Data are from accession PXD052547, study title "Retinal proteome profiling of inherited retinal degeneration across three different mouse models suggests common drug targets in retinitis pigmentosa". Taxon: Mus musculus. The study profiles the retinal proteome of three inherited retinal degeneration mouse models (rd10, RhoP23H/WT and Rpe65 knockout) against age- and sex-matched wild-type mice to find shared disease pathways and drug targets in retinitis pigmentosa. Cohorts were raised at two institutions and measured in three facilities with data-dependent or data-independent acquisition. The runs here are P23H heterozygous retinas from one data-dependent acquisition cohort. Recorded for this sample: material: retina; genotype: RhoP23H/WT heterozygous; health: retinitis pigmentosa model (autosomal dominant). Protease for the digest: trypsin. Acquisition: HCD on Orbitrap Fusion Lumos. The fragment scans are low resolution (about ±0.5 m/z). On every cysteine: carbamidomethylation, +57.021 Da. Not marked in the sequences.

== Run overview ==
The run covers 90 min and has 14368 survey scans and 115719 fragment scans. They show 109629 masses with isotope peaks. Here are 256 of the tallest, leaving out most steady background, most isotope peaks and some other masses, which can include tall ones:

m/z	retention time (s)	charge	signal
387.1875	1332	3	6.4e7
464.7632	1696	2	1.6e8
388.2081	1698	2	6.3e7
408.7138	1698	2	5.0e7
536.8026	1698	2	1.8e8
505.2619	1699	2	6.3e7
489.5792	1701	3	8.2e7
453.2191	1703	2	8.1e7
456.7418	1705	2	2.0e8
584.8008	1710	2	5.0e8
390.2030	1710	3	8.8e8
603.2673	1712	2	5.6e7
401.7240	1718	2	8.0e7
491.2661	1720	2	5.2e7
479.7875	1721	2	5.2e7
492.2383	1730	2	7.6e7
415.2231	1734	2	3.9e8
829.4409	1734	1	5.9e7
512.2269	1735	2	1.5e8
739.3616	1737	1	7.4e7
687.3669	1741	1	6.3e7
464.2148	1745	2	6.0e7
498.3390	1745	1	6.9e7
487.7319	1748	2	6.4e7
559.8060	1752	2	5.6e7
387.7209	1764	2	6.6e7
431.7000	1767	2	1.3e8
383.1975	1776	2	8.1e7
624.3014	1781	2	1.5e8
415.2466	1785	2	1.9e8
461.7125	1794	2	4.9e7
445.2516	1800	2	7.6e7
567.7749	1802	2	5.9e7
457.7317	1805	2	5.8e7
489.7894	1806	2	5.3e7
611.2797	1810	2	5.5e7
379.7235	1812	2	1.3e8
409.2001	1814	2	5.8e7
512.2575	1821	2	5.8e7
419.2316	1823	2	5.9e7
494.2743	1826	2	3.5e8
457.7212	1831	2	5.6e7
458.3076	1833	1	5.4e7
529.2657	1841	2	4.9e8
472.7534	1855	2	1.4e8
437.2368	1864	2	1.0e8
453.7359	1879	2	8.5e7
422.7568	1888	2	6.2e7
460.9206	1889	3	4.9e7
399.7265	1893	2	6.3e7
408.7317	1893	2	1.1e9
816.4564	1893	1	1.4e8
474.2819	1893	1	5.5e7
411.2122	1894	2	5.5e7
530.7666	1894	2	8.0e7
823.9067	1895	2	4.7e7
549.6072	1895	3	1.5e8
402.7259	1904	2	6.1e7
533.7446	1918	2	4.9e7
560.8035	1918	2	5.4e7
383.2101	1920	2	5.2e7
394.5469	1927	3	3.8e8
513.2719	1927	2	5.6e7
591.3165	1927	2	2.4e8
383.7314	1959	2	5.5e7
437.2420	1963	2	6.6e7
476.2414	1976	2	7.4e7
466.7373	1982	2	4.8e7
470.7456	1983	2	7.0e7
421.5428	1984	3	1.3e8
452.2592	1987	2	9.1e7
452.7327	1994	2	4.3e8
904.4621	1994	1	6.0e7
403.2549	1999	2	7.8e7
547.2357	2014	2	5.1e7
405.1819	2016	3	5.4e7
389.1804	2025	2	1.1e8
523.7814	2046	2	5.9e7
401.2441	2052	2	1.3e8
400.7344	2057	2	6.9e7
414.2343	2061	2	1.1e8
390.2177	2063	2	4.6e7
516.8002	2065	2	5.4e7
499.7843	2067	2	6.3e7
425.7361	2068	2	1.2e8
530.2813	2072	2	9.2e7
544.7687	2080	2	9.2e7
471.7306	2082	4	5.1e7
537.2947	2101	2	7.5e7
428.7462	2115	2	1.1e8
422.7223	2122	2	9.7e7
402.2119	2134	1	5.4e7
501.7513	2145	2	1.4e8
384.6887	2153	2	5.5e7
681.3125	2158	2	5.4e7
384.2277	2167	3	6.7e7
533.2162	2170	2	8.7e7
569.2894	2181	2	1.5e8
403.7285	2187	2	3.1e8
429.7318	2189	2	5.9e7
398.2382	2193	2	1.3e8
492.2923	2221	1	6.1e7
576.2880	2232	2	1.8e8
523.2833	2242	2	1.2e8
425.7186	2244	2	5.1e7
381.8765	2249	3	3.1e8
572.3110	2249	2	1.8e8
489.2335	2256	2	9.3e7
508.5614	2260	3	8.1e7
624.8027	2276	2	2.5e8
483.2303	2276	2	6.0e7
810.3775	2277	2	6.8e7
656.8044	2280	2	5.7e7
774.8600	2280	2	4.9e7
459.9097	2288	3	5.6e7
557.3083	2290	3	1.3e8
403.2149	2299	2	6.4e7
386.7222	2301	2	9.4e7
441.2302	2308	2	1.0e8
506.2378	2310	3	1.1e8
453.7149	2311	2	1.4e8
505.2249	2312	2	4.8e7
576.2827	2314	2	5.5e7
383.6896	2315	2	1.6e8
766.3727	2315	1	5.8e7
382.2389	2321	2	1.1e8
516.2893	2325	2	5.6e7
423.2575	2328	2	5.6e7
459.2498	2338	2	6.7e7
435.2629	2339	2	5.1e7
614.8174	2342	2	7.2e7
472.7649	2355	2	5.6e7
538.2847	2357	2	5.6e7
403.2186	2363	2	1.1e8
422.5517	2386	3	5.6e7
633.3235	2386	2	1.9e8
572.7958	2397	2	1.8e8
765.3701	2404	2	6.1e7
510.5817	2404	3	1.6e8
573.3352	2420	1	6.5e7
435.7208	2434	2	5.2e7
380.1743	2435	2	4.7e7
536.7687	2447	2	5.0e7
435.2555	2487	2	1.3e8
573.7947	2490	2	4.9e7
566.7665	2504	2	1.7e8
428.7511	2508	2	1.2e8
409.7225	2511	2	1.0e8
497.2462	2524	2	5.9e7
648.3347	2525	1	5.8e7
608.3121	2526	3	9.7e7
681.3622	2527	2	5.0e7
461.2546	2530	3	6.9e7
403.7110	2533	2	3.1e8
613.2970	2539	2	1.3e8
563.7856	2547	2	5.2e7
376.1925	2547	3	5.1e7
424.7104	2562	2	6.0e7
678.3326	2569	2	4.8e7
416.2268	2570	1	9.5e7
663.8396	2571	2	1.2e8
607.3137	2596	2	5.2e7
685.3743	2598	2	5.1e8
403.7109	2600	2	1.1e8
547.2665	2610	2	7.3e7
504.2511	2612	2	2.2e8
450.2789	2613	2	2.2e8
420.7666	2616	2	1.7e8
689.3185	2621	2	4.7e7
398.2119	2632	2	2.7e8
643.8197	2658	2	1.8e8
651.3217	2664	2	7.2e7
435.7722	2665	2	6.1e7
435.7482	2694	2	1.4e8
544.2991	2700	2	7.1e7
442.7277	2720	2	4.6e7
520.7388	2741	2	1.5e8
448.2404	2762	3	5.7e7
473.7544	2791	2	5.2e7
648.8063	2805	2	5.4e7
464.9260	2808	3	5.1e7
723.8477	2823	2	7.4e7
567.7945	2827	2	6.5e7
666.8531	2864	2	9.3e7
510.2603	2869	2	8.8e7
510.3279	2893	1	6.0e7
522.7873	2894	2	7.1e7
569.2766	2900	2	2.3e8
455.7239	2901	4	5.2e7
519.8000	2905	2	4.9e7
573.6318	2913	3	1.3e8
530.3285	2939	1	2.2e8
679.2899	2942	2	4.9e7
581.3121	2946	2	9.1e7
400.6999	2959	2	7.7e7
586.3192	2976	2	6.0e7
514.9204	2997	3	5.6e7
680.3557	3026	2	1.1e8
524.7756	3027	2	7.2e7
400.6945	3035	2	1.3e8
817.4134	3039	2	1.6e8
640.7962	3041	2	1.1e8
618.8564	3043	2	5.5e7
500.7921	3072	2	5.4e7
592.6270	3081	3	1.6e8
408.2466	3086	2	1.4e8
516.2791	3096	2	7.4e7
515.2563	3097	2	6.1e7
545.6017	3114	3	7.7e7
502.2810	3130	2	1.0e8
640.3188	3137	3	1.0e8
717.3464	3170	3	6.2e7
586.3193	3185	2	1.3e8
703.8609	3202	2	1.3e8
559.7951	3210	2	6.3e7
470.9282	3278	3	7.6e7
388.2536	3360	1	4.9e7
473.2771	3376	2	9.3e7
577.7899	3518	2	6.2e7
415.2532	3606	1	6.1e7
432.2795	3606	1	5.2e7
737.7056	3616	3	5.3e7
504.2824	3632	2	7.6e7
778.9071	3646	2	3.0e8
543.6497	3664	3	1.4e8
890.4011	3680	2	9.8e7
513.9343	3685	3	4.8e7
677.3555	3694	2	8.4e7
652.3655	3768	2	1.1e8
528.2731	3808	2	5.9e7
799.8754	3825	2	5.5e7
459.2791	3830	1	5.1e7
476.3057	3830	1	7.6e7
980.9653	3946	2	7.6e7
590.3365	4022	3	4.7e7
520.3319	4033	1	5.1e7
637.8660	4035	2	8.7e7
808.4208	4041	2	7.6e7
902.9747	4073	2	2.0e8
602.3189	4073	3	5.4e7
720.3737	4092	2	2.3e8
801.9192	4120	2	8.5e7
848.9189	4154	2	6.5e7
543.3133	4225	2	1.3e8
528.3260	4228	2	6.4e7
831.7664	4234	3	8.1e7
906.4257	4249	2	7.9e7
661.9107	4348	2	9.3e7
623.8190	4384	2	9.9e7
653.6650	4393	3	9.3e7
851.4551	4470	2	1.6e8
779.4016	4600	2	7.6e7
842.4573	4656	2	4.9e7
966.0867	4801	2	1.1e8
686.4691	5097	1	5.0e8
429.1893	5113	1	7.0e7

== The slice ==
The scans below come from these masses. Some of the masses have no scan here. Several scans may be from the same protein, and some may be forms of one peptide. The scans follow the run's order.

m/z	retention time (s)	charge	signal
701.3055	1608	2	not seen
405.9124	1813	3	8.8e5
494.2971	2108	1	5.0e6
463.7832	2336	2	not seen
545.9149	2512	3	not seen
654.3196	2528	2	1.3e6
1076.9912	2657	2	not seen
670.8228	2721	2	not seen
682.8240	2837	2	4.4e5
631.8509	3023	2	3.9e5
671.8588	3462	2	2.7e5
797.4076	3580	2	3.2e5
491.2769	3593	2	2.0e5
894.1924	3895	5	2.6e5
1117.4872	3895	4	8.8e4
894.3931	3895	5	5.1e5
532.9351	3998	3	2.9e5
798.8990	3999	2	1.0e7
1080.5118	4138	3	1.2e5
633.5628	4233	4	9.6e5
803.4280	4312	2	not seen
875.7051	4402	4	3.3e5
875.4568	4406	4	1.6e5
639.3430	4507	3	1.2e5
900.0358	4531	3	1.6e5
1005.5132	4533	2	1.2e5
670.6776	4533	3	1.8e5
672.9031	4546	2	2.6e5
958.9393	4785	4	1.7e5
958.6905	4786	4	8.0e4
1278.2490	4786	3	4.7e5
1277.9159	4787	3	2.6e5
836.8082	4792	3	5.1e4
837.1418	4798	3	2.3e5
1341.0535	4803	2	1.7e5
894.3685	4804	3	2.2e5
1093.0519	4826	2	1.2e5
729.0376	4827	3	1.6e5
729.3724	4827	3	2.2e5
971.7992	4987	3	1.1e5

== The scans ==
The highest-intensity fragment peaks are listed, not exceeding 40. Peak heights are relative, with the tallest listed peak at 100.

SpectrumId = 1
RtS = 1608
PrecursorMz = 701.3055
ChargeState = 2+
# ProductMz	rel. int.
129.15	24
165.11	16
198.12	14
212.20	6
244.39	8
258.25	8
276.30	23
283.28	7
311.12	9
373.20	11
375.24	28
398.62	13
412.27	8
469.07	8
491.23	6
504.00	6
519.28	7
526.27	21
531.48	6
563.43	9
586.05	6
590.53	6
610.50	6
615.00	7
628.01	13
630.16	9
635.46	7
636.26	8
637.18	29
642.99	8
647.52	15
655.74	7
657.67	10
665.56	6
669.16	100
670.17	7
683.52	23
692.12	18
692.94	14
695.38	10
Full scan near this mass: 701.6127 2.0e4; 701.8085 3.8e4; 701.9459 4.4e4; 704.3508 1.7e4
Candidate: M(ox)QVDQEEGGHQK
Estimated confidence: 0.99
Source protein: Heat shock 70 kDa protein 4L (Hspa4l, P48722)
Peaks accounted for: {"412.27": "y3", "526.27": "y5", "628.01": "y11(2+)", "375.24": "b3", "129.15": "y1-H2O", "258.25": "y2-NH3 or b2-H2O"}

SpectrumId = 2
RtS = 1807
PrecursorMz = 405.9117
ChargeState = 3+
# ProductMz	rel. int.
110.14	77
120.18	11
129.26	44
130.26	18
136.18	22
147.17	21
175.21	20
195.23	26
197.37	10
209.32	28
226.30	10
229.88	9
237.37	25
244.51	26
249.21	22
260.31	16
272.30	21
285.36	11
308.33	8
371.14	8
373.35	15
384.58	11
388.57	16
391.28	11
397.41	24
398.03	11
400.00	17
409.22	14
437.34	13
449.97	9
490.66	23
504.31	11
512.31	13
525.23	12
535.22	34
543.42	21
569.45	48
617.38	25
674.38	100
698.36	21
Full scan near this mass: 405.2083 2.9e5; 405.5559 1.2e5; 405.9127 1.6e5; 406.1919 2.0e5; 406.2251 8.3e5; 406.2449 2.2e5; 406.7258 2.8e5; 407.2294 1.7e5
Candidate: KTSGLGSPRAIK as its M+1 isotope
Estimated confidence: 0.75
Source protein: Pleckstrin homology domain-containing family H member 1 (Plekhh1, Q80TI1), if the peptide is right
Peaks accounted for: {"147.17": "y1", "260.31": "y2", "449.97": "y9(2+)", "535.22": "b11(2+)", "129.26": "y1-H2O"}

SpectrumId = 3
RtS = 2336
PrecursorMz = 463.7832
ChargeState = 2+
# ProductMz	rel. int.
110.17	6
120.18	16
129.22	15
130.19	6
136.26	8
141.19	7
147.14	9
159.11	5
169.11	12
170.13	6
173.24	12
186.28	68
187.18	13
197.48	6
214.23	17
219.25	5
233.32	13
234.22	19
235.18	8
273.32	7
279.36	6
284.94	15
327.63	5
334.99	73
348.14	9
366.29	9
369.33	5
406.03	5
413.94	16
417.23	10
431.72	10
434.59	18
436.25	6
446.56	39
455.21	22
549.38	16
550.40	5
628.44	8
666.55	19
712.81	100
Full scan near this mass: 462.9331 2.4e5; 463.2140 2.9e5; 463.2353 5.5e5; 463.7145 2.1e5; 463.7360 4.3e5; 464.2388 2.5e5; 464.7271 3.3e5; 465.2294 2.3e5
Candidate: no confident match

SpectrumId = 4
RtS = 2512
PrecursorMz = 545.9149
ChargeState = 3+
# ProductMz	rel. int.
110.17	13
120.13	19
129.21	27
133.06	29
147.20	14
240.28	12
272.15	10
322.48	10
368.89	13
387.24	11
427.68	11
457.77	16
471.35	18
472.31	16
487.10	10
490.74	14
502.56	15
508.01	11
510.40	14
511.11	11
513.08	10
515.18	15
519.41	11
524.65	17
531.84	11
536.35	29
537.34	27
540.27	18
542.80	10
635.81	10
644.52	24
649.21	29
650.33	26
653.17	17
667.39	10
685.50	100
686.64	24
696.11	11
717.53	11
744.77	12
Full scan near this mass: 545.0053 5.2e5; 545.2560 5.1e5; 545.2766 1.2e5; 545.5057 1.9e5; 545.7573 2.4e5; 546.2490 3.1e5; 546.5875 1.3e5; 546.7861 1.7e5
Candidate: KQEEQM(ox)ETEHFAL
Estimated confidence: 0.99
Source protein: a variant or close relative of PC4 and SFRS1-interacting protein (Psip1, Q99JF8)
Peaks accounted for: {"487.10": "y4", "129.21": "b2(2+)", "515.18": "b4", "511.11": "b8(2+)", "717.53": "b11(2+) or y6", "110.17": "immonium H", "120.13": "immonium F"}

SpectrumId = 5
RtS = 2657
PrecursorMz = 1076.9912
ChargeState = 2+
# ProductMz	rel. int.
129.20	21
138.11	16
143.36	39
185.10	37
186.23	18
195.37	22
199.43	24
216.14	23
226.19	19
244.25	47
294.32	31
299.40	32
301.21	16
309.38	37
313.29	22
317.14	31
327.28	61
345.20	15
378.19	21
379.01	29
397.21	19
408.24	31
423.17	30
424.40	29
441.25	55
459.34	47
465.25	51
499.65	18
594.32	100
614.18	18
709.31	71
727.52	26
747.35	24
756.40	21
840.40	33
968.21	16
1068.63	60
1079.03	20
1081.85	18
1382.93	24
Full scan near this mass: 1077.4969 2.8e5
Candidate: AATTNPSQGEDLKMDEGNFK
Estimated confidence: 0.99
Source protein: Neural cell adhesion molecule 1 (Ncam1, P13595)
Peaks accounted for: {"294.32": "y2", "408.24": "y3", "465.25": "y4", "594.32": "y5", "709.31": "y6", "840.40": "y7", "1081.85": "y9", "1382.93": "y12", "143.36": "b2", "244.25": "b3", "345.20": "b4", "459.34": "b5", "129.20": "y1-H2O", "226.19": "b3-H2O", "327.28": "b4-H2O", "441.25": "b5-H2O", "216.14": "a3"}

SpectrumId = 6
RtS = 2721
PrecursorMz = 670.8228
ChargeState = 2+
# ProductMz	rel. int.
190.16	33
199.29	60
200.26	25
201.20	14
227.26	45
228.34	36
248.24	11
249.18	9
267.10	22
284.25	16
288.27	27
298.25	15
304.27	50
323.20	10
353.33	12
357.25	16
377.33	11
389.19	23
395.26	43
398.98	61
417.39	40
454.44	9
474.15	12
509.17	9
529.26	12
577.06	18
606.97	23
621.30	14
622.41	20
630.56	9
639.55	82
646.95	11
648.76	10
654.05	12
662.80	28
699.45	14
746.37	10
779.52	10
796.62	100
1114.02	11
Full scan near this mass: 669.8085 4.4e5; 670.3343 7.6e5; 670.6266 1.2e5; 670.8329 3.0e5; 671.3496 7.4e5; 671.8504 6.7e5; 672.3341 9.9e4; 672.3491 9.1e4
Candidate: no reliable match

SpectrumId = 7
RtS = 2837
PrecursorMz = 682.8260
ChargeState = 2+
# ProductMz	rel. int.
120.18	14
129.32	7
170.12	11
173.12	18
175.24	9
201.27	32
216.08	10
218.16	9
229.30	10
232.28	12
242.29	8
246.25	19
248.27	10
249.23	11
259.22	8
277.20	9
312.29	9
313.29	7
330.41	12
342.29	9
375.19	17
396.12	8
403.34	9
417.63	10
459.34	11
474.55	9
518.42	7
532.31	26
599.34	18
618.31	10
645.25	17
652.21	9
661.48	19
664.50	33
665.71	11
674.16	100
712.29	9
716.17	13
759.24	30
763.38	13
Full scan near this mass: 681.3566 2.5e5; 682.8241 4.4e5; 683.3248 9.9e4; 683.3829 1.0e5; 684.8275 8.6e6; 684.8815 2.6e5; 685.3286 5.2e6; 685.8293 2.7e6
Candidate: AEEEFNIEK(carb)GR
Estimated confidence: 0.90
Source protein: V-type proton ATPase subunit E 1 (Atp6v1e1, P50518) (or a close relative)
Peaks accounted for: {"175.24": "y1", "232.28": "y2", "403.34": "y3", "532.31": "y4", "518.42": "y8(2+)", "201.27": "b2", "330.41": "b3", "459.34": "b4", "312.29": "b3-H2O", "173.12": "a2", "674.16": "p-H2O(2+)", "120.18": "immonium F"}

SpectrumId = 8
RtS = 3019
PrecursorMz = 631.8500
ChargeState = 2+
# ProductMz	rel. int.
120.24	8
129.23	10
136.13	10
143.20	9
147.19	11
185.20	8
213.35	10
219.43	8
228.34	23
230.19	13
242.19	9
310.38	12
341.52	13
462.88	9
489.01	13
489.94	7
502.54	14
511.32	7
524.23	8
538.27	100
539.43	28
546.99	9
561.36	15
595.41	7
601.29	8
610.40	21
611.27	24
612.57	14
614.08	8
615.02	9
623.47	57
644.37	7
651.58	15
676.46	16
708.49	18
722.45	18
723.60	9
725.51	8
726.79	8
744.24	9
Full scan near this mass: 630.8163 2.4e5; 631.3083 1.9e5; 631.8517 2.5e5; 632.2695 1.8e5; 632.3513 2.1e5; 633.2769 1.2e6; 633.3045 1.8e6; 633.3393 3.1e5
Candidate: AAVQK(carb)AIPMYK
Estimated confidence: 0.90
Source protein: V-type proton ATPase subunit E 1 (Atp6v1e1, P50518)
Peaks accounted for: {"147.19": "y1", "310.38": "y2", "538.27": "y4", "651.58": "y5", "722.45": "y6", "511.32": "y8(2+)", "143.20": "b2", "242.19": "b3", "612.57": "b6", "725.51": "b7", "129.23": "y1-H2O", "524.23": "b5-NH3", "595.41": "b6-NH3", "708.49": "b7-NH3", "136.13": "immonium Y", "539.43": "y4 iso1", "723.60": "y6 iso1"}

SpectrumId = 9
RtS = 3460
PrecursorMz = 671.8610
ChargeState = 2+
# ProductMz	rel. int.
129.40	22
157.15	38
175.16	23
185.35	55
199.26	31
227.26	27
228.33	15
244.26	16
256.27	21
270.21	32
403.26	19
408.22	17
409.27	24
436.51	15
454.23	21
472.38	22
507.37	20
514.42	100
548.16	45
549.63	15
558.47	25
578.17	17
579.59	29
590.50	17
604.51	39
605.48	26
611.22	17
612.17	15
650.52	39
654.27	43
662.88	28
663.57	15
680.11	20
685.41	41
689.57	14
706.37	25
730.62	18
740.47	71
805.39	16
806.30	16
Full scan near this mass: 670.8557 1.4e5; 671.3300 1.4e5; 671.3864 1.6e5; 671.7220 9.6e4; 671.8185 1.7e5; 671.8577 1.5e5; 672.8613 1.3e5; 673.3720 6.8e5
Candidate: ALASEWK(carb)PEIR
Estimated confidence: 0.90
Source protein: Neural cell adhesion molecule 1 (Ncam1, P13595)
Peaks accounted for: {"175.16": "y1", "514.42": "y4", "685.41": "y5", "436.51": "y6(2+)", "185.35": "b2", "256.27": "b3", "472.38": "b5", "270.21": "y2-H2O", "454.23": "b5-H2O", "157.15": "a2 or y1-H2O", "662.88": "p-H2O(2+)"}

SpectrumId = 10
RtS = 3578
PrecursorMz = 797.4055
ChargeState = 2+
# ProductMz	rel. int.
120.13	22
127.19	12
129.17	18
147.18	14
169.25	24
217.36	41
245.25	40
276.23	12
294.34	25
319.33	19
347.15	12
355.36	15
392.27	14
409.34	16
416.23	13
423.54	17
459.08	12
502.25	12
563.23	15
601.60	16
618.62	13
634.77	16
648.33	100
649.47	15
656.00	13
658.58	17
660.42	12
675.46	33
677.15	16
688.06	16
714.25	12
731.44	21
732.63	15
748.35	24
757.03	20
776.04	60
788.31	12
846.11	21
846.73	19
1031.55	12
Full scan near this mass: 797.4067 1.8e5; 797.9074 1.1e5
Candidate: LMFK(carb)NAPTPQEFK
Estimated confidence: 0.90
Source protein: Neural cell adhesion molecule 1 (Ncam1, P13595)
Peaks accounted for: {"147.18": "y1", "294.34": "y2", "648.33": "y5", "1031.55": "y9", "675.46": "y11(2+)", "245.25": "b2", "392.27": "b3", "563.23": "b4", "677.15": "b5", "748.35": "b6", "129.17": "y1-H2O", "276.23": "y2-H2O", "660.42": "b5-NH3", "217.36": "a2", "731.44": "b6-NH3 or y6-H2O", "788.31": "p-H2O(2+)", "120.13": "immonium F", "649.47": "y5 iso1"}

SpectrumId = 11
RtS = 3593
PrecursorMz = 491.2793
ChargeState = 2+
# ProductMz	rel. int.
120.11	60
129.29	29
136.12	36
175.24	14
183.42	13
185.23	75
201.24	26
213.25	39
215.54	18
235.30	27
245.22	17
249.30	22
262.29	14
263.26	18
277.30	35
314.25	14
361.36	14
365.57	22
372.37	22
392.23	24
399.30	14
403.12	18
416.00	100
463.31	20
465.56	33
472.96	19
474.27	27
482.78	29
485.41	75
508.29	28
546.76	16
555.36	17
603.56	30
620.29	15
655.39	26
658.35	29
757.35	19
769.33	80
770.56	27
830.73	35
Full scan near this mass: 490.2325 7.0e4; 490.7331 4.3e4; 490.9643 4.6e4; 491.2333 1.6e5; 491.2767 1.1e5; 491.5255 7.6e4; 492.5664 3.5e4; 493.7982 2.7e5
Candidate: LVNFFVSR
Estimated confidence: 0.99
Source protein: WD repeat domain 17 (Wdr17, E9Q271)
Peaks accounted for: {"175.24": "y1", "262.29": "y2", "361.36": "y3", "508.29": "y4", "655.39": "y5", "769.33": "y6", "213.25": "b2", "474.27": "b4", "185.23": "a2", "120.11": "immonium F"}

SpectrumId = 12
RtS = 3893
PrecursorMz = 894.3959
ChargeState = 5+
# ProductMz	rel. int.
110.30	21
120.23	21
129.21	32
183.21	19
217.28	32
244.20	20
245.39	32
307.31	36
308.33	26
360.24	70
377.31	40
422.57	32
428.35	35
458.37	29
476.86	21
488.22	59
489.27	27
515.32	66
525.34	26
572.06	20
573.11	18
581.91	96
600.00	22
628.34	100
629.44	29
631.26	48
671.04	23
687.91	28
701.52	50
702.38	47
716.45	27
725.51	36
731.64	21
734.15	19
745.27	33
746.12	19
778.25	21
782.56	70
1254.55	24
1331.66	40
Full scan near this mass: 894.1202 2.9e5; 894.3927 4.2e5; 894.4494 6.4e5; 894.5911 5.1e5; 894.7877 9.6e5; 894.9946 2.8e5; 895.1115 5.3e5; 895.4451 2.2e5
Candidate: GVSLSNHHFYEESKPFTCLDGTATIPFDQVNDDYCDCK as its M+1 isotope
Estimated confidence: 0.35
Lower-ranked matches: GVSLSN(deam)HHFYEESKPFTCLDGTATIPFDQVNDDYCDCK 0.10
Source protein: Glucosidase 2 subunit beta (Prkcsh, O08795), if the peptide is right
Peaks accounted for (first sequence): {"307.31": "y2", "745.27": "y5", "488.22": "y7(2+)", "716.45": "y11(2+)", "244.20": "b3", "572.06": "b10(2+)", "129.21": "a2 or y1-H2O", "110.30": "immonium H", "120.23": "immonium F", "746.12": "y5 iso1"}

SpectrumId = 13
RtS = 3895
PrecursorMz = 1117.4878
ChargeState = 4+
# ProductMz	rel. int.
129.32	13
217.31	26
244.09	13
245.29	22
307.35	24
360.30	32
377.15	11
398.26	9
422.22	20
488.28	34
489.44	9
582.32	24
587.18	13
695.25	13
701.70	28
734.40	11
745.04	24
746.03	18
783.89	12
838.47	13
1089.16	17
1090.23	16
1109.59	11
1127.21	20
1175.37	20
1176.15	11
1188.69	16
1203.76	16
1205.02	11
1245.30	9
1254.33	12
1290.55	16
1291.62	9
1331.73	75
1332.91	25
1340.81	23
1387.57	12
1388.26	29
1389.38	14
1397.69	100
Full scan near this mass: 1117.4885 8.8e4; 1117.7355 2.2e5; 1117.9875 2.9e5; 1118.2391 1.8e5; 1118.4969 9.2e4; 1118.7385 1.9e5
Candidate: GVSLSNHHFYEESKPFTCLDGTATIPFDQVNDDYCDCK
Estimated confidence: 0.90
Source protein: Glucosidase 2 subunit beta (Prkcsh, O08795)
Peaks accounted for: {"307.35": "y2", "422.22": "y3", "582.32": "y4", "488.28": "y7(2+)", "1188.69": "y9", "838.47": "y13(2+)", "244.09": "b3", "695.25": "b7", "1175.37": "b20(2+)", "783.89": "b20(3+)", "1203.76": "b21(2+)", "1127.21": "b30(3+)", "129.32": "a2 or y1-H2O", "1245.30": "b22-H2O(2+) or y21-H2O(2+)", "1254.33": "y21(2+) or b22(2+)"}

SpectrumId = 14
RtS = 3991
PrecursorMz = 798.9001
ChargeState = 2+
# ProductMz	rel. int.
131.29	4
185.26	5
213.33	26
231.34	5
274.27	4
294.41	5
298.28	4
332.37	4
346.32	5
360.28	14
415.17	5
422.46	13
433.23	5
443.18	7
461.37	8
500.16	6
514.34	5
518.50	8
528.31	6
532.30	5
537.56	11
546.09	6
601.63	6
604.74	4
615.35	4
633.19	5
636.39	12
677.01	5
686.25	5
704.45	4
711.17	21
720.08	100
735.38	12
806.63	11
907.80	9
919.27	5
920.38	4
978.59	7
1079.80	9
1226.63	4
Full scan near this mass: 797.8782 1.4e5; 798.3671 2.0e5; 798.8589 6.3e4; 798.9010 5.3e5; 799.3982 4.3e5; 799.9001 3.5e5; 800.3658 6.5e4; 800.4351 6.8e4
Candidate: SAPDFTATAVVDGAFK
Estimated confidence: 0.99
Source protein: Peroxiredoxin-2 (Prdx2, Q61171)
Peaks accounted for: {"294.41": "y2", "422.46": "y4", "537.56": "y5", "636.39": "y6", "735.38": "y7", "806.63": "y8", "907.80": "y9", "978.59": "y10", "1079.80": "y11", "720.08": "y14(2+)", "518.50": "b5", "711.17": "y14-H2O(2+)", "601.63": "b6-H2O", "131.29": "a2"}

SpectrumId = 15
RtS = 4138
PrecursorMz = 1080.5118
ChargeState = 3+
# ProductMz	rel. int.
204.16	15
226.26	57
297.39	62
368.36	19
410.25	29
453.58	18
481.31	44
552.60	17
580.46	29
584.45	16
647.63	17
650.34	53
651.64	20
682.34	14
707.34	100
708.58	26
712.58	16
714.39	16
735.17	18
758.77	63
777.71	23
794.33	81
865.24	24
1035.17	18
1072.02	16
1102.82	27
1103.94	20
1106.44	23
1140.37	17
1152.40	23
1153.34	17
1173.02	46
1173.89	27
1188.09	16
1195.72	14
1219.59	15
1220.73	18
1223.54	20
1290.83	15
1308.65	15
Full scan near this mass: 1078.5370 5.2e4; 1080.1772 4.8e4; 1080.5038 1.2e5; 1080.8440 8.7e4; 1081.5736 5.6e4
Candidate: FCQEFQHYPAMGGVAPQALAVAASGPGSSFR as its M+1 isotope
Estimated confidence: 0.75
Lower-ranked matches: FCQEFQHYPAMGGVAPQ(deam)ALAVAASGPGSSFR 0.15
Source protein: Pregnancy zone protein (Pzp, Q61838)
Peaks accounted for (first sequence): {"650.34": "y6", "707.34": "y7", "794.33": "y8", "865.24": "y9", "1106.44": "y12", "1219.59": "y13", "1290.83": "y14", "758.77": "y16(2+)", "1140.37": "b8", "1308.65": "b10", "777.71": "b13(2+)", "1102.82": "b20(2+)", "1152.40": "b21(2+)", "1223.54": "b23(2+)"}

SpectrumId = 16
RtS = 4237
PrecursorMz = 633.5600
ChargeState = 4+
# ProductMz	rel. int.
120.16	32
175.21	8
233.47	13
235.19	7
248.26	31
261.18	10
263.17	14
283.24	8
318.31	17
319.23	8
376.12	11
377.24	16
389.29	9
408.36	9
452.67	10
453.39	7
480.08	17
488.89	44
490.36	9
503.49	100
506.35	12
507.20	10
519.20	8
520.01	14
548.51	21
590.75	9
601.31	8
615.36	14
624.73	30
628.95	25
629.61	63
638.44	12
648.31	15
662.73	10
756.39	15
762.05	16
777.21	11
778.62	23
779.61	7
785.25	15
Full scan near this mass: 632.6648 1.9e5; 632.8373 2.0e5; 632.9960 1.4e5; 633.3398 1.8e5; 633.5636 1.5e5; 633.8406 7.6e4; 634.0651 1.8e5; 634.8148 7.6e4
Candidate: unidentified

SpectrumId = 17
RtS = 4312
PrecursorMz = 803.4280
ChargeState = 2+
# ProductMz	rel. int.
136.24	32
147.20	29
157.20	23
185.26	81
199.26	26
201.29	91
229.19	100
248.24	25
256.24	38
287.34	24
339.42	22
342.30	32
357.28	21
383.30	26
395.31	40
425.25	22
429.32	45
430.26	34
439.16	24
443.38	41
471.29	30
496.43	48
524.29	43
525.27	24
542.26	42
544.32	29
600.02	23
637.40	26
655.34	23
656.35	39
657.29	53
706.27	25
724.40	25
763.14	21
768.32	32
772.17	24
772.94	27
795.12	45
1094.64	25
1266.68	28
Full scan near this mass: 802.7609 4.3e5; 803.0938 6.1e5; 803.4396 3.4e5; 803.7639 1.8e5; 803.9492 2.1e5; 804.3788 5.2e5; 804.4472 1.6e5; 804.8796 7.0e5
Candidate: ATMTHLLAIISCFK
Estimated confidence: 0.75
Source protein: Uncharacterized protein (Cdk7, Q3UJT4), if the peptide is right
Peaks accounted for: {"147.20": "y1", "542.26": "b5", "655.34": "b6", "637.40": "b6-H2O or y5-NH3", "768.32": "b7 or y13(2+)"}

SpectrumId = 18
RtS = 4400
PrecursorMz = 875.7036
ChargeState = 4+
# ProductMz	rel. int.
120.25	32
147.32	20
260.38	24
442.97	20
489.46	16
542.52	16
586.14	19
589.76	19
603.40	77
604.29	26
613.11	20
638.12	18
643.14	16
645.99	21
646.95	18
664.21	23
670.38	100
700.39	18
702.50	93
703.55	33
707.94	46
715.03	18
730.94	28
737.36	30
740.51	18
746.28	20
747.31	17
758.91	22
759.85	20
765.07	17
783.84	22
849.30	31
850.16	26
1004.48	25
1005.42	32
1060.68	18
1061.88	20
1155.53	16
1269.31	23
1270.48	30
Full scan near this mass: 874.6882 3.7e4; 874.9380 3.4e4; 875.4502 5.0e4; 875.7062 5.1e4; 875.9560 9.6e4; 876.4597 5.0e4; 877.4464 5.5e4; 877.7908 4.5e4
Candidate: SFQHLLQTLNRPDSELQLSTGNGLFVNNDLK as its M+1 isotope
Estimated confidence: 0.50
Lower-ranked matches: SFQHLLQTLNRPDSELQLSTGN(deam)GLFVNNDLK 0.15; SFQHLLQTLN(deam)RPDSELQLSTGNGLFVNNDLK 0.10; SFQHLLQ(deam)TLNRPDSELQLSTGNGLFVNNDLK 0.05
Source protein: Alpha-1-antitrypsin 1-5 (Serpina1e, Q00898) (or a close relative), if the peptide is right
Peaks accounted for (first sequence): {"147.32": "y1", "260.38": "y2", "489.46": "y4", "603.40": "y5", "702.50": "y6", "589.76": "b15(3+)", "707.94": "b18(3+)", "1155.53": "b20(2+)", "1269.31": "b23(2+)", "1004.48": "b17(2+) or b27(3+)", "120.25": "immonium F", "604.29": "y5 iso1", "703.55": "y6 iso1"}

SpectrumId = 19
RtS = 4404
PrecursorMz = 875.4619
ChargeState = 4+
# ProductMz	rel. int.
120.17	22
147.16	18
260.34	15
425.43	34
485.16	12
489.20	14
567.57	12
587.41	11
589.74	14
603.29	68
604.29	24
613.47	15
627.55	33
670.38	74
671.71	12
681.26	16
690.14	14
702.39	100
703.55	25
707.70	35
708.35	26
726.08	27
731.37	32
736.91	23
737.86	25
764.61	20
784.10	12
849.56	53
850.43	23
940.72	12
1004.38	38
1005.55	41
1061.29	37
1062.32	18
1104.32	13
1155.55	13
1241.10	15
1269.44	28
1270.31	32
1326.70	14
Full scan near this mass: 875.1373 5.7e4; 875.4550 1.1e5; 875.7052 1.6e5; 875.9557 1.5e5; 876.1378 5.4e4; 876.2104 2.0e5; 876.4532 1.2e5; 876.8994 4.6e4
Candidate: SFQHLLQTLNRPDSELQLSTGNGLFVNNDLK
Estimated confidence: 0.90
Source protein: Alpha-1-antitrypsin 1-5 (Serpina1e, Q00898) (or a close relative)
Peaks accounted for: {"147.16": "y1", "260.34": "y2", "489.20": "y4", "603.29": "y5", "702.39": "y6", "849.56": "y7", "425.43": "y7(2+)", "567.57": "y10(2+)", "690.14": "y13(2+)", "613.47": "b5", "589.74": "b15(3+)", "940.72": "b16(2+)", "627.55": "b16(3+)", "1061.29": "b18(2+)", "707.70": "b18(3+)", "736.91": "b19(3+)", "1155.55": "b20(2+)", "1241.10": "b22(2+)", "1269.44": "b23(2+)", "708.35": "b6-H2O", "1004.38": "b17(2+) or b27(3+)", "120.17": "immonium F", "604.29": "y5 iso1", "703.55": "y6 iso1", "850.43": "y7 iso1"}

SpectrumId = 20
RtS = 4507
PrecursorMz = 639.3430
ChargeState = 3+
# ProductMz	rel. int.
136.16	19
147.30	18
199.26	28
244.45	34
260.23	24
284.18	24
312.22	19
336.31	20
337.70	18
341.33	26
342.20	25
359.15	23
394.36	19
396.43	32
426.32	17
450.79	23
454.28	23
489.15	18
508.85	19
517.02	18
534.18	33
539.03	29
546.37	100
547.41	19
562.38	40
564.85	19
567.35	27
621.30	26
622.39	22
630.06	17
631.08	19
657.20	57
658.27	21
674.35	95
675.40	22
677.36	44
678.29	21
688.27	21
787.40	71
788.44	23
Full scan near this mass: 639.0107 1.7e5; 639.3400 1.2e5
Candidate: WSLISLSNNNGKNVELK
Estimated confidence: 0.55
Source protein: polynucleotide adenylyltransferase (Tent5d, B1ATX6), if the peptide is right
Peaks accounted for: {"147.30": "y1", "260.23": "y2", "359.15": "a3", "394.36": "y7(2+) or b7(2+)", "787.40": "y7 or b7"}

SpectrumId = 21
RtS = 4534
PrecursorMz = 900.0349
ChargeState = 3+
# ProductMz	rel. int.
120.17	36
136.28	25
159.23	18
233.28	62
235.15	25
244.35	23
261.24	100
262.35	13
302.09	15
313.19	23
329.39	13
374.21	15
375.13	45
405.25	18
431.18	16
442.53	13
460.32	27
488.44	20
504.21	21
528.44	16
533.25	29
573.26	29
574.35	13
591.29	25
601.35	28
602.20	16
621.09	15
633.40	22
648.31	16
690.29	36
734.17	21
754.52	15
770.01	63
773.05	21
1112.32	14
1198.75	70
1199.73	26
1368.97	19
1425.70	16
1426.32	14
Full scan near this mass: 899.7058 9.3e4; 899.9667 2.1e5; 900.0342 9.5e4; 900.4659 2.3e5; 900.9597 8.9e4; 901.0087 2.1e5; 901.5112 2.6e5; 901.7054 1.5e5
Candidate: DFGWDPCFQPDGYEQTYAEM(ox)PK as its M+1 isotope
Estimated confidence: 0.75
Source protein: Inosine triphosphate pyrophosphatase (Itpa, Q9D892), if the peptide is right
Peaks accounted for: {"244.35": "y2", "591.29": "y5", "754.52": "y6", "1112.32": "y9", "773.05": "y13(2+)", "621.09": "b5", "374.21": "y3-NH3", "573.26": "y5-H2O", "302.09": "b3-H2O", "235.15": "a2", "690.29": "a6", "120.17": "immonium F", "136.28": "immonium Y", "159.23": "immonium W", "574.35": "y5-H2O iso1"}

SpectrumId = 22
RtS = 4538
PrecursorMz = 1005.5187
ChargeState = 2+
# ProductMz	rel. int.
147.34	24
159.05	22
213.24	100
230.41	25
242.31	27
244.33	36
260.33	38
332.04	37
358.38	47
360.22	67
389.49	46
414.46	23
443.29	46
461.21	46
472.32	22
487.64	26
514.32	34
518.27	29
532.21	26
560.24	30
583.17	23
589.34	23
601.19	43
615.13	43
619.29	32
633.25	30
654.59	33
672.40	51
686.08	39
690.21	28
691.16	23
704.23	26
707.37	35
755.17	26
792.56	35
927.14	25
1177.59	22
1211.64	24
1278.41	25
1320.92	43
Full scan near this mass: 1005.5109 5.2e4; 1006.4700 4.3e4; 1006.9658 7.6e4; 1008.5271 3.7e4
Relative to scan 14, this peptide measures about 413.24 Da heavier. The peaks in common include that scan's b5. Shifted by that mass: that scan's y2 to 707.37 (y5 here), y9 to 1320.92 (y12 here).
Candidate: SAPDFTATAVVDGAFK(carb)EIK
Estimated confidence: 0.85
Source protein: Peroxiredoxin-2 (Prdx2, Q61171)
Peaks accounted for: {"147.34": "y1", "260.33": "y2", "389.49": "y3", "560.24": "y4", "707.37": "y5", "1320.92": "y12", "159.05": "b2", "518.27": "b5", "619.29": "b6", "690.21": "b7", "242.31": "y2-H2O", "672.40": "b7-H2O"}

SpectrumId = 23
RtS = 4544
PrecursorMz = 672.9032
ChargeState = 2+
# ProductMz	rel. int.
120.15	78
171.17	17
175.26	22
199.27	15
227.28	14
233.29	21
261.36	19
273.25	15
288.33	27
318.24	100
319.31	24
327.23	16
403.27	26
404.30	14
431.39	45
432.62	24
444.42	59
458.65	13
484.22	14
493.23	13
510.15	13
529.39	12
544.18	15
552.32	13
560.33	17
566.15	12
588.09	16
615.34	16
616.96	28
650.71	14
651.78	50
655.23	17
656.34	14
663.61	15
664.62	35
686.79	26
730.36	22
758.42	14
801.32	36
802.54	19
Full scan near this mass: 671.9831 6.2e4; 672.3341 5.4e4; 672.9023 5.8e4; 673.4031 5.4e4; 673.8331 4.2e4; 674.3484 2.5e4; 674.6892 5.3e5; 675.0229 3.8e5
Candidate: GLFIIDAK(carb)GVLR
Estimated confidence: 0.90
Source protein: Peroxiredoxin-2 (Prdx2, Q61171)
Peaks accounted for: {"175.26": "y1", "288.33": "y2", "444.42": "y4", "615.34": "y5", "801.32": "y7", "588.09": "y10(2+)", "171.17": "b2", "318.24": "b3", "431.39": "b4", "730.36": "b7", "403.27": "a4", "120.15": "immonium F"}

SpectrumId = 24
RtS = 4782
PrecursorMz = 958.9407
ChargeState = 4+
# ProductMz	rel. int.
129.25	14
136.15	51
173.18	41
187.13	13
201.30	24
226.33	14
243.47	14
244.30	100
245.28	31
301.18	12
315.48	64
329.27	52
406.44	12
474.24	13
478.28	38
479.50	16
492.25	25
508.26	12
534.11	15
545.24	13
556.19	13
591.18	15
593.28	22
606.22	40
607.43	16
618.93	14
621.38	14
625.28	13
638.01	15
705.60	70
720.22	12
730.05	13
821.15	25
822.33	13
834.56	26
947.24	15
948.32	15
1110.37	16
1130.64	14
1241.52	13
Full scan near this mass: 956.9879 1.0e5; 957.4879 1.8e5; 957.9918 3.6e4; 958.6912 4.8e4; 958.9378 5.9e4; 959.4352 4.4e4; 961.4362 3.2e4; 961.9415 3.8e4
Candidate: SIQYTDAGEYICTASNTIGQDSQSMYLEVQYAPK as its M+1 isotope
Estimated confidence: 0.80
Source protein: a variant or close relative of Neural cell adhesion molecule 1 (Ncam1, P13595), if the peptide is right
Peaks accounted for: {"244.30": "y2", "315.48": "y3", "478.28": "y4", "606.22": "y5", "705.60": "y6", "834.56": "y7", "201.30": "b2", "329.27": "b3", "492.25": "b4", "593.28": "b5", "129.25": "y1-H2O", "226.33": "y2-H2O", "173.18": "a2", "301.18": "a3", "474.24": "b4-H2O or y8(2+)", "621.38": "y10(2+) or b11(2+)", "1241.52": "b11 or y10", "136.15": "immonium Y"}

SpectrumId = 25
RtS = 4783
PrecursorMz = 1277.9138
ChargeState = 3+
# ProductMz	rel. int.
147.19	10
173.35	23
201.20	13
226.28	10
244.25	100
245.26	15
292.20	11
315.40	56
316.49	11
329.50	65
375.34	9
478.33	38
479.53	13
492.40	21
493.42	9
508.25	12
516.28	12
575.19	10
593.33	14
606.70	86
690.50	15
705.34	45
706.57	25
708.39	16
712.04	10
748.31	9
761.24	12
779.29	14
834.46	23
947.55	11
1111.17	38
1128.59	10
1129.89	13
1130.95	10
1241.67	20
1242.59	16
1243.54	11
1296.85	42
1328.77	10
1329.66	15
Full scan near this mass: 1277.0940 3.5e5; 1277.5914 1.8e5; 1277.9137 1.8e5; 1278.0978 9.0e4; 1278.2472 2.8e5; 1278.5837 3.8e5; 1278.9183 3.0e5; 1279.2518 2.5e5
Candidate: SIQYTDAGEYICTASNTIGQDSQSMYLEVQYAPK
Estimated confidence: 0.99
Source protein: a variant or close relative of Neural cell adhesion molecule 1 (Ncam1, P13595)
Peaks accounted for: {"147.19": "y1", "244.25": "y2", "315.40": "y3", "478.33": "y4", "705.34": "y6", "834.46": "y7", "947.55": "y8", "1328.77": "y11", "201.20": "b2", "492.40": "b4", "593.33": "b5", "708.39": "b6", "779.29": "b7", "1128.59": "b10", "226.28": "y2-H2O", "1241.67": "y10 or b11", "479.53": "y4 iso1", "493.42": "b4 iso1"}

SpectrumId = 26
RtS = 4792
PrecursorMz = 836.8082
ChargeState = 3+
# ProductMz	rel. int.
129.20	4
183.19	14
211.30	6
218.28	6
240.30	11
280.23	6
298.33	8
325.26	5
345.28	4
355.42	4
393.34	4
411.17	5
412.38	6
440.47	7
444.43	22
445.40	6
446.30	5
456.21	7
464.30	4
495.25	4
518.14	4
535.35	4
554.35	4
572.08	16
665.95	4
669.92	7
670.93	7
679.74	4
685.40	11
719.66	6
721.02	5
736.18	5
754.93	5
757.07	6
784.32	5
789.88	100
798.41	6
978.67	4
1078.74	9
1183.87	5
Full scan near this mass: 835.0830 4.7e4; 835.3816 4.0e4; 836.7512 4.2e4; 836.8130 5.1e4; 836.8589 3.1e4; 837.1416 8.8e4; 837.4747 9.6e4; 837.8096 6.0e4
Candidate: AAPLSLCALTAVDQSVLLLKPEAK
Estimated confidence: 0.99
Source protein: Pregnancy zone protein (Pzp, Q61838)
Peaks accounted for: {"218.28": "y2", "444.43": "y4", "572.08": "y5", "685.40": "y6", "798.41": "y7", "670.93": "y12(2+)", "978.67": "y18(2+)", "1078.74": "y20(2+)", "1183.87": "y22(2+)", "789.88": "y22(3+)", "240.30": "b3", "440.47": "b5", "784.32": "b8", "129.20": "y1-H2O", "554.35": "y5-H2O", "325.26": "a4", "445.40": "y4 iso1"}

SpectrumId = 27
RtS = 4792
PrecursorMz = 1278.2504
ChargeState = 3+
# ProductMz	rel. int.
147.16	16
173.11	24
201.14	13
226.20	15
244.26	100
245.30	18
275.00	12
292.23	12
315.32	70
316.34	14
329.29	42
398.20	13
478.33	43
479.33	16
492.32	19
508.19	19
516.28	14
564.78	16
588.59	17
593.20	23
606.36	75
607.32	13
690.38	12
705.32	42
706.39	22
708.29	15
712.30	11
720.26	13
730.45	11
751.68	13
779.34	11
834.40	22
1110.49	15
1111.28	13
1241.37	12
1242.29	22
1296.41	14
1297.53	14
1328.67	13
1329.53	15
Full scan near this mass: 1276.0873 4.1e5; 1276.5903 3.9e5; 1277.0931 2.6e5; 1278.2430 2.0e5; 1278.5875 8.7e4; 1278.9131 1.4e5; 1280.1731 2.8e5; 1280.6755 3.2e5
Candidate: SIQYTDAGEYICTASNTIGQDSQSMYLEVQYAPK as its M+1 isotope
Estimated confidence: 0.80
Source protein: a variant or close relative of Neural cell adhesion molecule 1 (Ncam1, P13595), if the peptide is right
Peaks accounted for: {"147.16": "y1", "244.26": "y2", "315.32": "y3", "478.33": "y4", "606.36": "y5", "705.32": "y6", "834.40": "y7", "1328.67": "y11", "201.14": "b2", "329.29": "b3", "492.32": "b4", "593.20": "b5", "708.29": "b6", "779.34": "b7", "226.20": "y2-H2O", "690.38": "b6-H2O", "173.11": "a2", "1110.49": "y9 or b10-H2O", "1241.37": "b11 or y10", "1296.41": "y23(2+) or b24(2+)", "479.33": "y4 iso1", "607.32": "y5 iso1", "706.39": "y6 iso1"}

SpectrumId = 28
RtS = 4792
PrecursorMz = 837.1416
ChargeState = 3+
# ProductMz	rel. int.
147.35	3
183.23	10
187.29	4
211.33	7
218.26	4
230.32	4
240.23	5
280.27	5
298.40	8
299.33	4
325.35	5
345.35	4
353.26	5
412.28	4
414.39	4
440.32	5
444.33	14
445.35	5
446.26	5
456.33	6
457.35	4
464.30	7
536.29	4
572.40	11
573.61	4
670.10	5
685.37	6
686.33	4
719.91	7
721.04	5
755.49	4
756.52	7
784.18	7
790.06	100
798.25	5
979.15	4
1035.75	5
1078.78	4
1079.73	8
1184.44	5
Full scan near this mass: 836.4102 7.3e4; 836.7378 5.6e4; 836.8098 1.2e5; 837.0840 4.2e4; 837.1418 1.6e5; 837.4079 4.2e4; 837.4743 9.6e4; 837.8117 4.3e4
Candidate: AAPLSLCALTAVDQSVLLLKPEAK as its M+1 isotope
Estimated confidence: 0.55
Lower-ranked matches: AAPLSLCALTAVDQ(deam)SVLLLKPEAK 0.30
Either deamidation, or the instrument picked a heavier isotope.
Source protein: Pregnancy zone protein (Pzp, Q61838)
Peaks accounted for (first sequence): {"218.26": "y2", "444.33": "y4", "572.40": "y5", "456.33": "y8(2+)", "1078.78": "y20(2+)", "240.23": "b3", "353.26": "b4", "440.32": "b5", "1079.73": "y10-H2O", "412.28": "a5", "445.35": "y4 iso1"}

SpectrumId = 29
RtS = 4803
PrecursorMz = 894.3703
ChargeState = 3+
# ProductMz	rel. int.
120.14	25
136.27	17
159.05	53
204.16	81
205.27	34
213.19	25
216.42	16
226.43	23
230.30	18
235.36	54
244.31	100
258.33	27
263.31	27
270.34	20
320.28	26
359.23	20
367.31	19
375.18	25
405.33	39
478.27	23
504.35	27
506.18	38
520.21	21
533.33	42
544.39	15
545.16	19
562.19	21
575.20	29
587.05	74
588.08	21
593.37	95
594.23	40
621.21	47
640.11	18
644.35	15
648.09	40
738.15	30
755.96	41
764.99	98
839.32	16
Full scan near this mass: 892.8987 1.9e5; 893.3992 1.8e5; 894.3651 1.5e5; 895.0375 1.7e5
Candidate: DFGWDPCFQPDGYEQTYAEMPK
Estimated confidence: 0.99
Source protein: Inosine triphosphate pyrophosphatase (Itpa, Q9D892)
Peaks accounted for: {"244.31": "y2", "375.18": "y3", "504.35": "y4", "575.20": "y5", "738.15": "y6", "839.32": "y7", "764.99": "y13(2+)", "320.28": "b3", "506.18": "b4", "621.21": "b5", "478.27": "a4", "120.14": "immonium F", "136.27": "immonium Y", "159.05": "immonium W"}

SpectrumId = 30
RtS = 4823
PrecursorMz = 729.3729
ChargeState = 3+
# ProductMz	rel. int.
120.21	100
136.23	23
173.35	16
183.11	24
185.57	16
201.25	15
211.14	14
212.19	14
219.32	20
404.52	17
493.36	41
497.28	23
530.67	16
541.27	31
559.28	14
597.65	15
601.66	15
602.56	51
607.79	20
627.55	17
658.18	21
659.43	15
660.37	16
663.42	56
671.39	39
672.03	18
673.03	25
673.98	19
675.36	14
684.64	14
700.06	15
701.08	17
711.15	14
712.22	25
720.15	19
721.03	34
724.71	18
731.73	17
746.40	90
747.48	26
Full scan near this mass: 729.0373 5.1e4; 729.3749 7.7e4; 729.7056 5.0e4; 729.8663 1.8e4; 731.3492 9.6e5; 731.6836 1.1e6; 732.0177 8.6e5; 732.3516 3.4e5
Candidate: unknown

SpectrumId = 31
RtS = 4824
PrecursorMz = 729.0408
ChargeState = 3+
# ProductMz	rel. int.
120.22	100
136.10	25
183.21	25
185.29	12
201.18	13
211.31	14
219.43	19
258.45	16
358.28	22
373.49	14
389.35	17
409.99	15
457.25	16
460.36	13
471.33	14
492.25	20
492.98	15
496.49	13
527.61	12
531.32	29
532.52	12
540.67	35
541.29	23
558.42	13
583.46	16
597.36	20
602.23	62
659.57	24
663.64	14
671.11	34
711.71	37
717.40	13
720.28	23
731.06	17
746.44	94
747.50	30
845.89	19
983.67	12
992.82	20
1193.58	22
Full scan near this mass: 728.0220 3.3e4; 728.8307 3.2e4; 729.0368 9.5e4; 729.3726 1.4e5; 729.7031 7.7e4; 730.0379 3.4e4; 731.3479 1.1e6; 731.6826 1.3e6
Candidate: LGVENCYFPIFVSQAALEK
Estimated confidence: 0.90
Source protein: Bifunctional glutamate/proline--tRNA ligase (Eprs1, Q8CGC7)
Peaks accounted for: {"389.35": "y3", "460.36": "y4", "531.32": "y5", "659.57": "y6", "746.44": "y7", "992.82": "y9", "602.23": "y11(2+)", "983.67": "b8", "540.67": "b9(2+)", "1193.58": "b10", "597.36": "b10(2+)", "671.11": "b11(2+)", "720.28": "b12(2+)", "711.71": "b12-H2O(2+)", "120.22": "immonium F", "136.10": "immonium Y", "747.50": "y7 iso1"}

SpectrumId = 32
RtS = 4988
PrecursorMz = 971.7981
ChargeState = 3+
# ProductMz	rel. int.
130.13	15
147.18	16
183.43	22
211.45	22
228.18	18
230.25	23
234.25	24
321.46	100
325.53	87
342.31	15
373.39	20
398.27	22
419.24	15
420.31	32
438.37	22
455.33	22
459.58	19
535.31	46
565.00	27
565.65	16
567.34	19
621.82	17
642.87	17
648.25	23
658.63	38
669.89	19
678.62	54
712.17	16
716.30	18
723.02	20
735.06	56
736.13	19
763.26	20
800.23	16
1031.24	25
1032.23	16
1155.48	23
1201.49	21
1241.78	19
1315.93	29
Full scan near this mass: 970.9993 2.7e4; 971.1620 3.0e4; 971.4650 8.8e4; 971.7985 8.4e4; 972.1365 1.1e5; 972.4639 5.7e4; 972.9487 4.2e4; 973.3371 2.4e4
Candidate: KLMSANASDLPLNIECFMNDLDVSSK as its M+1 isotope
Estimated confidence: 0.75
Lower-ranked matches: KLMSANASDLPLN(deam)IECFMNDLDVSSK 0.10
Either deamidation, or the instrument picked a heavier isotope.
Source protein: Heat shock 70 kDa protein 4L (Hspa4l, P48722)
Peaks accounted for (first sequence): {"147.18": "y1", "234.25": "y2", "321.46": "y3", "420.31": "y4", "535.31": "y5", "648.25": "y6", "763.26": "y7", "1155.48": "y10", "658.63": "y11(2+)", "723.02": "y12(2+)", "373.39": "b3", "716.30": "b7", "565.00": "b11(2+)", "1241.78": "b12", "621.82": "b12(2+)", "678.62": "b13(2+)", "735.06": "b14(2+)", "130.13": "y1-NH3"}

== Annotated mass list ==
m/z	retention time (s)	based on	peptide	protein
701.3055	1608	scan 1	M(ox)QVDQEEGGHQK	Hspa4l
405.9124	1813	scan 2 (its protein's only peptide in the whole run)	KTSGLGSPRAIK as its M+1 isotope (uncertain)	Plekhh1, if the peptide is right (rests on one peptide)
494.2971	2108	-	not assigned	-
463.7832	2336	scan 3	not assigned	-
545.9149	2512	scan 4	KQEEQM(ox)ETEHFAL	a variant or close relative of Psip1
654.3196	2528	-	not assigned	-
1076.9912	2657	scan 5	AATTNPSQGEDLKMDEGNFK	Ncam1
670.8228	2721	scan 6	not assigned	-
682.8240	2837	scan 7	AEEEFNIEK(carb)GR	Atp6v1e1 (or a close relative)
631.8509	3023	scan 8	AAVQK(carb)AIPMYK	Atp6v1e1
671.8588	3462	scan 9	ALASEWK(carb)PEIR	Ncam1
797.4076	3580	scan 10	LMFK(carb)NAPTPQEFK	Ncam1
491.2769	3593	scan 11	LVNFFVSR	Wdr17
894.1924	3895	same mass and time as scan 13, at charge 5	GVSLSNHHFYEESKPFTCLDGTATIPFDQVNDDYCDCK	Prkcsh
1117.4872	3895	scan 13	GVSLSNHHFYEESKPFTCLDGTATIPFDQVNDDYCDCK	Prkcsh
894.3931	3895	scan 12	GVSLSNHHFYEESKPFTCLDGTATIPFDQVNDDYCDCK as its M+1 isotope (only a guess)	Prkcsh, if the peptide is right
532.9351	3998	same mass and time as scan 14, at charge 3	SAPDFTATAVVDGAFK	Prdx2
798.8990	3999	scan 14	SAPDFTATAVVDGAFK	Prdx2
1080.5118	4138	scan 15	FCQEFQHYPAMGGVAPQALAVAASGPGSSFR as its M+1 isotope (modification uncertain)	Pzp
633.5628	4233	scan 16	not assigned	-
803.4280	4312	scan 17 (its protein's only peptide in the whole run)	ATMTHLLAIISCFK (uncertain)	Cdk7, if the peptide is right (rests on one peptide)
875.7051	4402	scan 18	SFQHLLQTLNRPDSELQLSTGNGLFVNNDLK as its M+1 isotope (only a guess)	Serpina1e (or a close relative), if the peptide is right
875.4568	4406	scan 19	SFQHLLQTLNRPDSELQLSTGNGLFVNNDLK	Serpina1e (or a close relative)
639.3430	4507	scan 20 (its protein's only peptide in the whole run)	WSLISLSNNNGKNVELK (uncertain)	Tent5d, if the peptide is right (rests on one peptide)
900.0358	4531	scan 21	DFGWDPCFQPDGYEQTYAEM(ox)PK as its M+1 isotope (uncertain)	Itpa, if the peptide is right
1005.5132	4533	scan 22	SAPDFTATAVVDGAFK(carb)EIK	Prdx2
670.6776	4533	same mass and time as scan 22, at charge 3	SAPDFTATAVVDGAFK(carb)EIK	Prdx2
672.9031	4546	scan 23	GLFIIDAK(carb)GVLR	Prdx2
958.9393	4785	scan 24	SIQYTDAGEYICTASNTIGQDSQSMYLEVQYAPK as its M+1 isotope (uncertain)	a variant or close relative of Ncam1, if the peptide is right
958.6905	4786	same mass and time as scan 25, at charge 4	SIQYTDAGEYICTASNTIGQDSQSMYLEVQYAPK	a variant or close relative of Ncam1
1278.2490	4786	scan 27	SIQYTDAGEYICTASNTIGQDSQSMYLEVQYAPK as its M+1 isotope (uncertain)	a variant or close relative of Ncam1, if the peptide is right
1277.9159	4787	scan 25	SIQYTDAGEYICTASNTIGQDSQSMYLEVQYAPK	a variant or close relative of Ncam1
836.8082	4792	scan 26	AAPLSLCALTAVDQSVLLLKPEAK	Pzp
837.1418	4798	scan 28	AAPLSLCALTAVDQSVLLLKPEAK as its M+1 isotope (uncertain)	Pzp
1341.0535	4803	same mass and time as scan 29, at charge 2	DFGWDPCFQPDGYEQTYAEMPK	Itpa
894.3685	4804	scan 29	DFGWDPCFQPDGYEQTYAEMPK	Itpa
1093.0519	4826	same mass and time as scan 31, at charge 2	LGVENCYFPIFVSQAALEK	Eprs1
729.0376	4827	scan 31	LGVENCYFPIFVSQAALEK	Eprs1
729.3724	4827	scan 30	not assigned	-
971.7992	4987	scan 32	KLMSANASDLPLNIECFMNDLDVSSK as its M+1 isotope (uncertain)	Hspa4l

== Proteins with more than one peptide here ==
- Scans 1 and 32: 2 peptides of Heat shock 70 kDa protein 4L (Hspa4l, P48722). These scans cover residues 275-300 and 528-539 of its 838 residues.
- Scans 5, 9, 10 and 25: 4 peptides of Neural cell adhesion molecule 1 (Ncam1, P13595) or of its close relatives. Scans 24 and 27 may belong here too.
- Scans 7 and 8: 2 peptides of V-type proton ATPase subunit E 1 (Atp6v1e1, P50518). These scans cover residues 34-44 and 146-156 of its 226 residues. 1 of the peptides could also come from a close relative.
- Scans 14, 22 and 23: 3 peptides of Peroxiredoxin-2 (Prdx2, Q61171). These scans cover residues 11-29 and 128-139 of its 198 residues.
- Scans 15, 26 and 28: 2 peptides of Pregnancy zone protein (Pzp, Q61838). These scans cover residues 588-611 and 688-718 of its 1495 residues.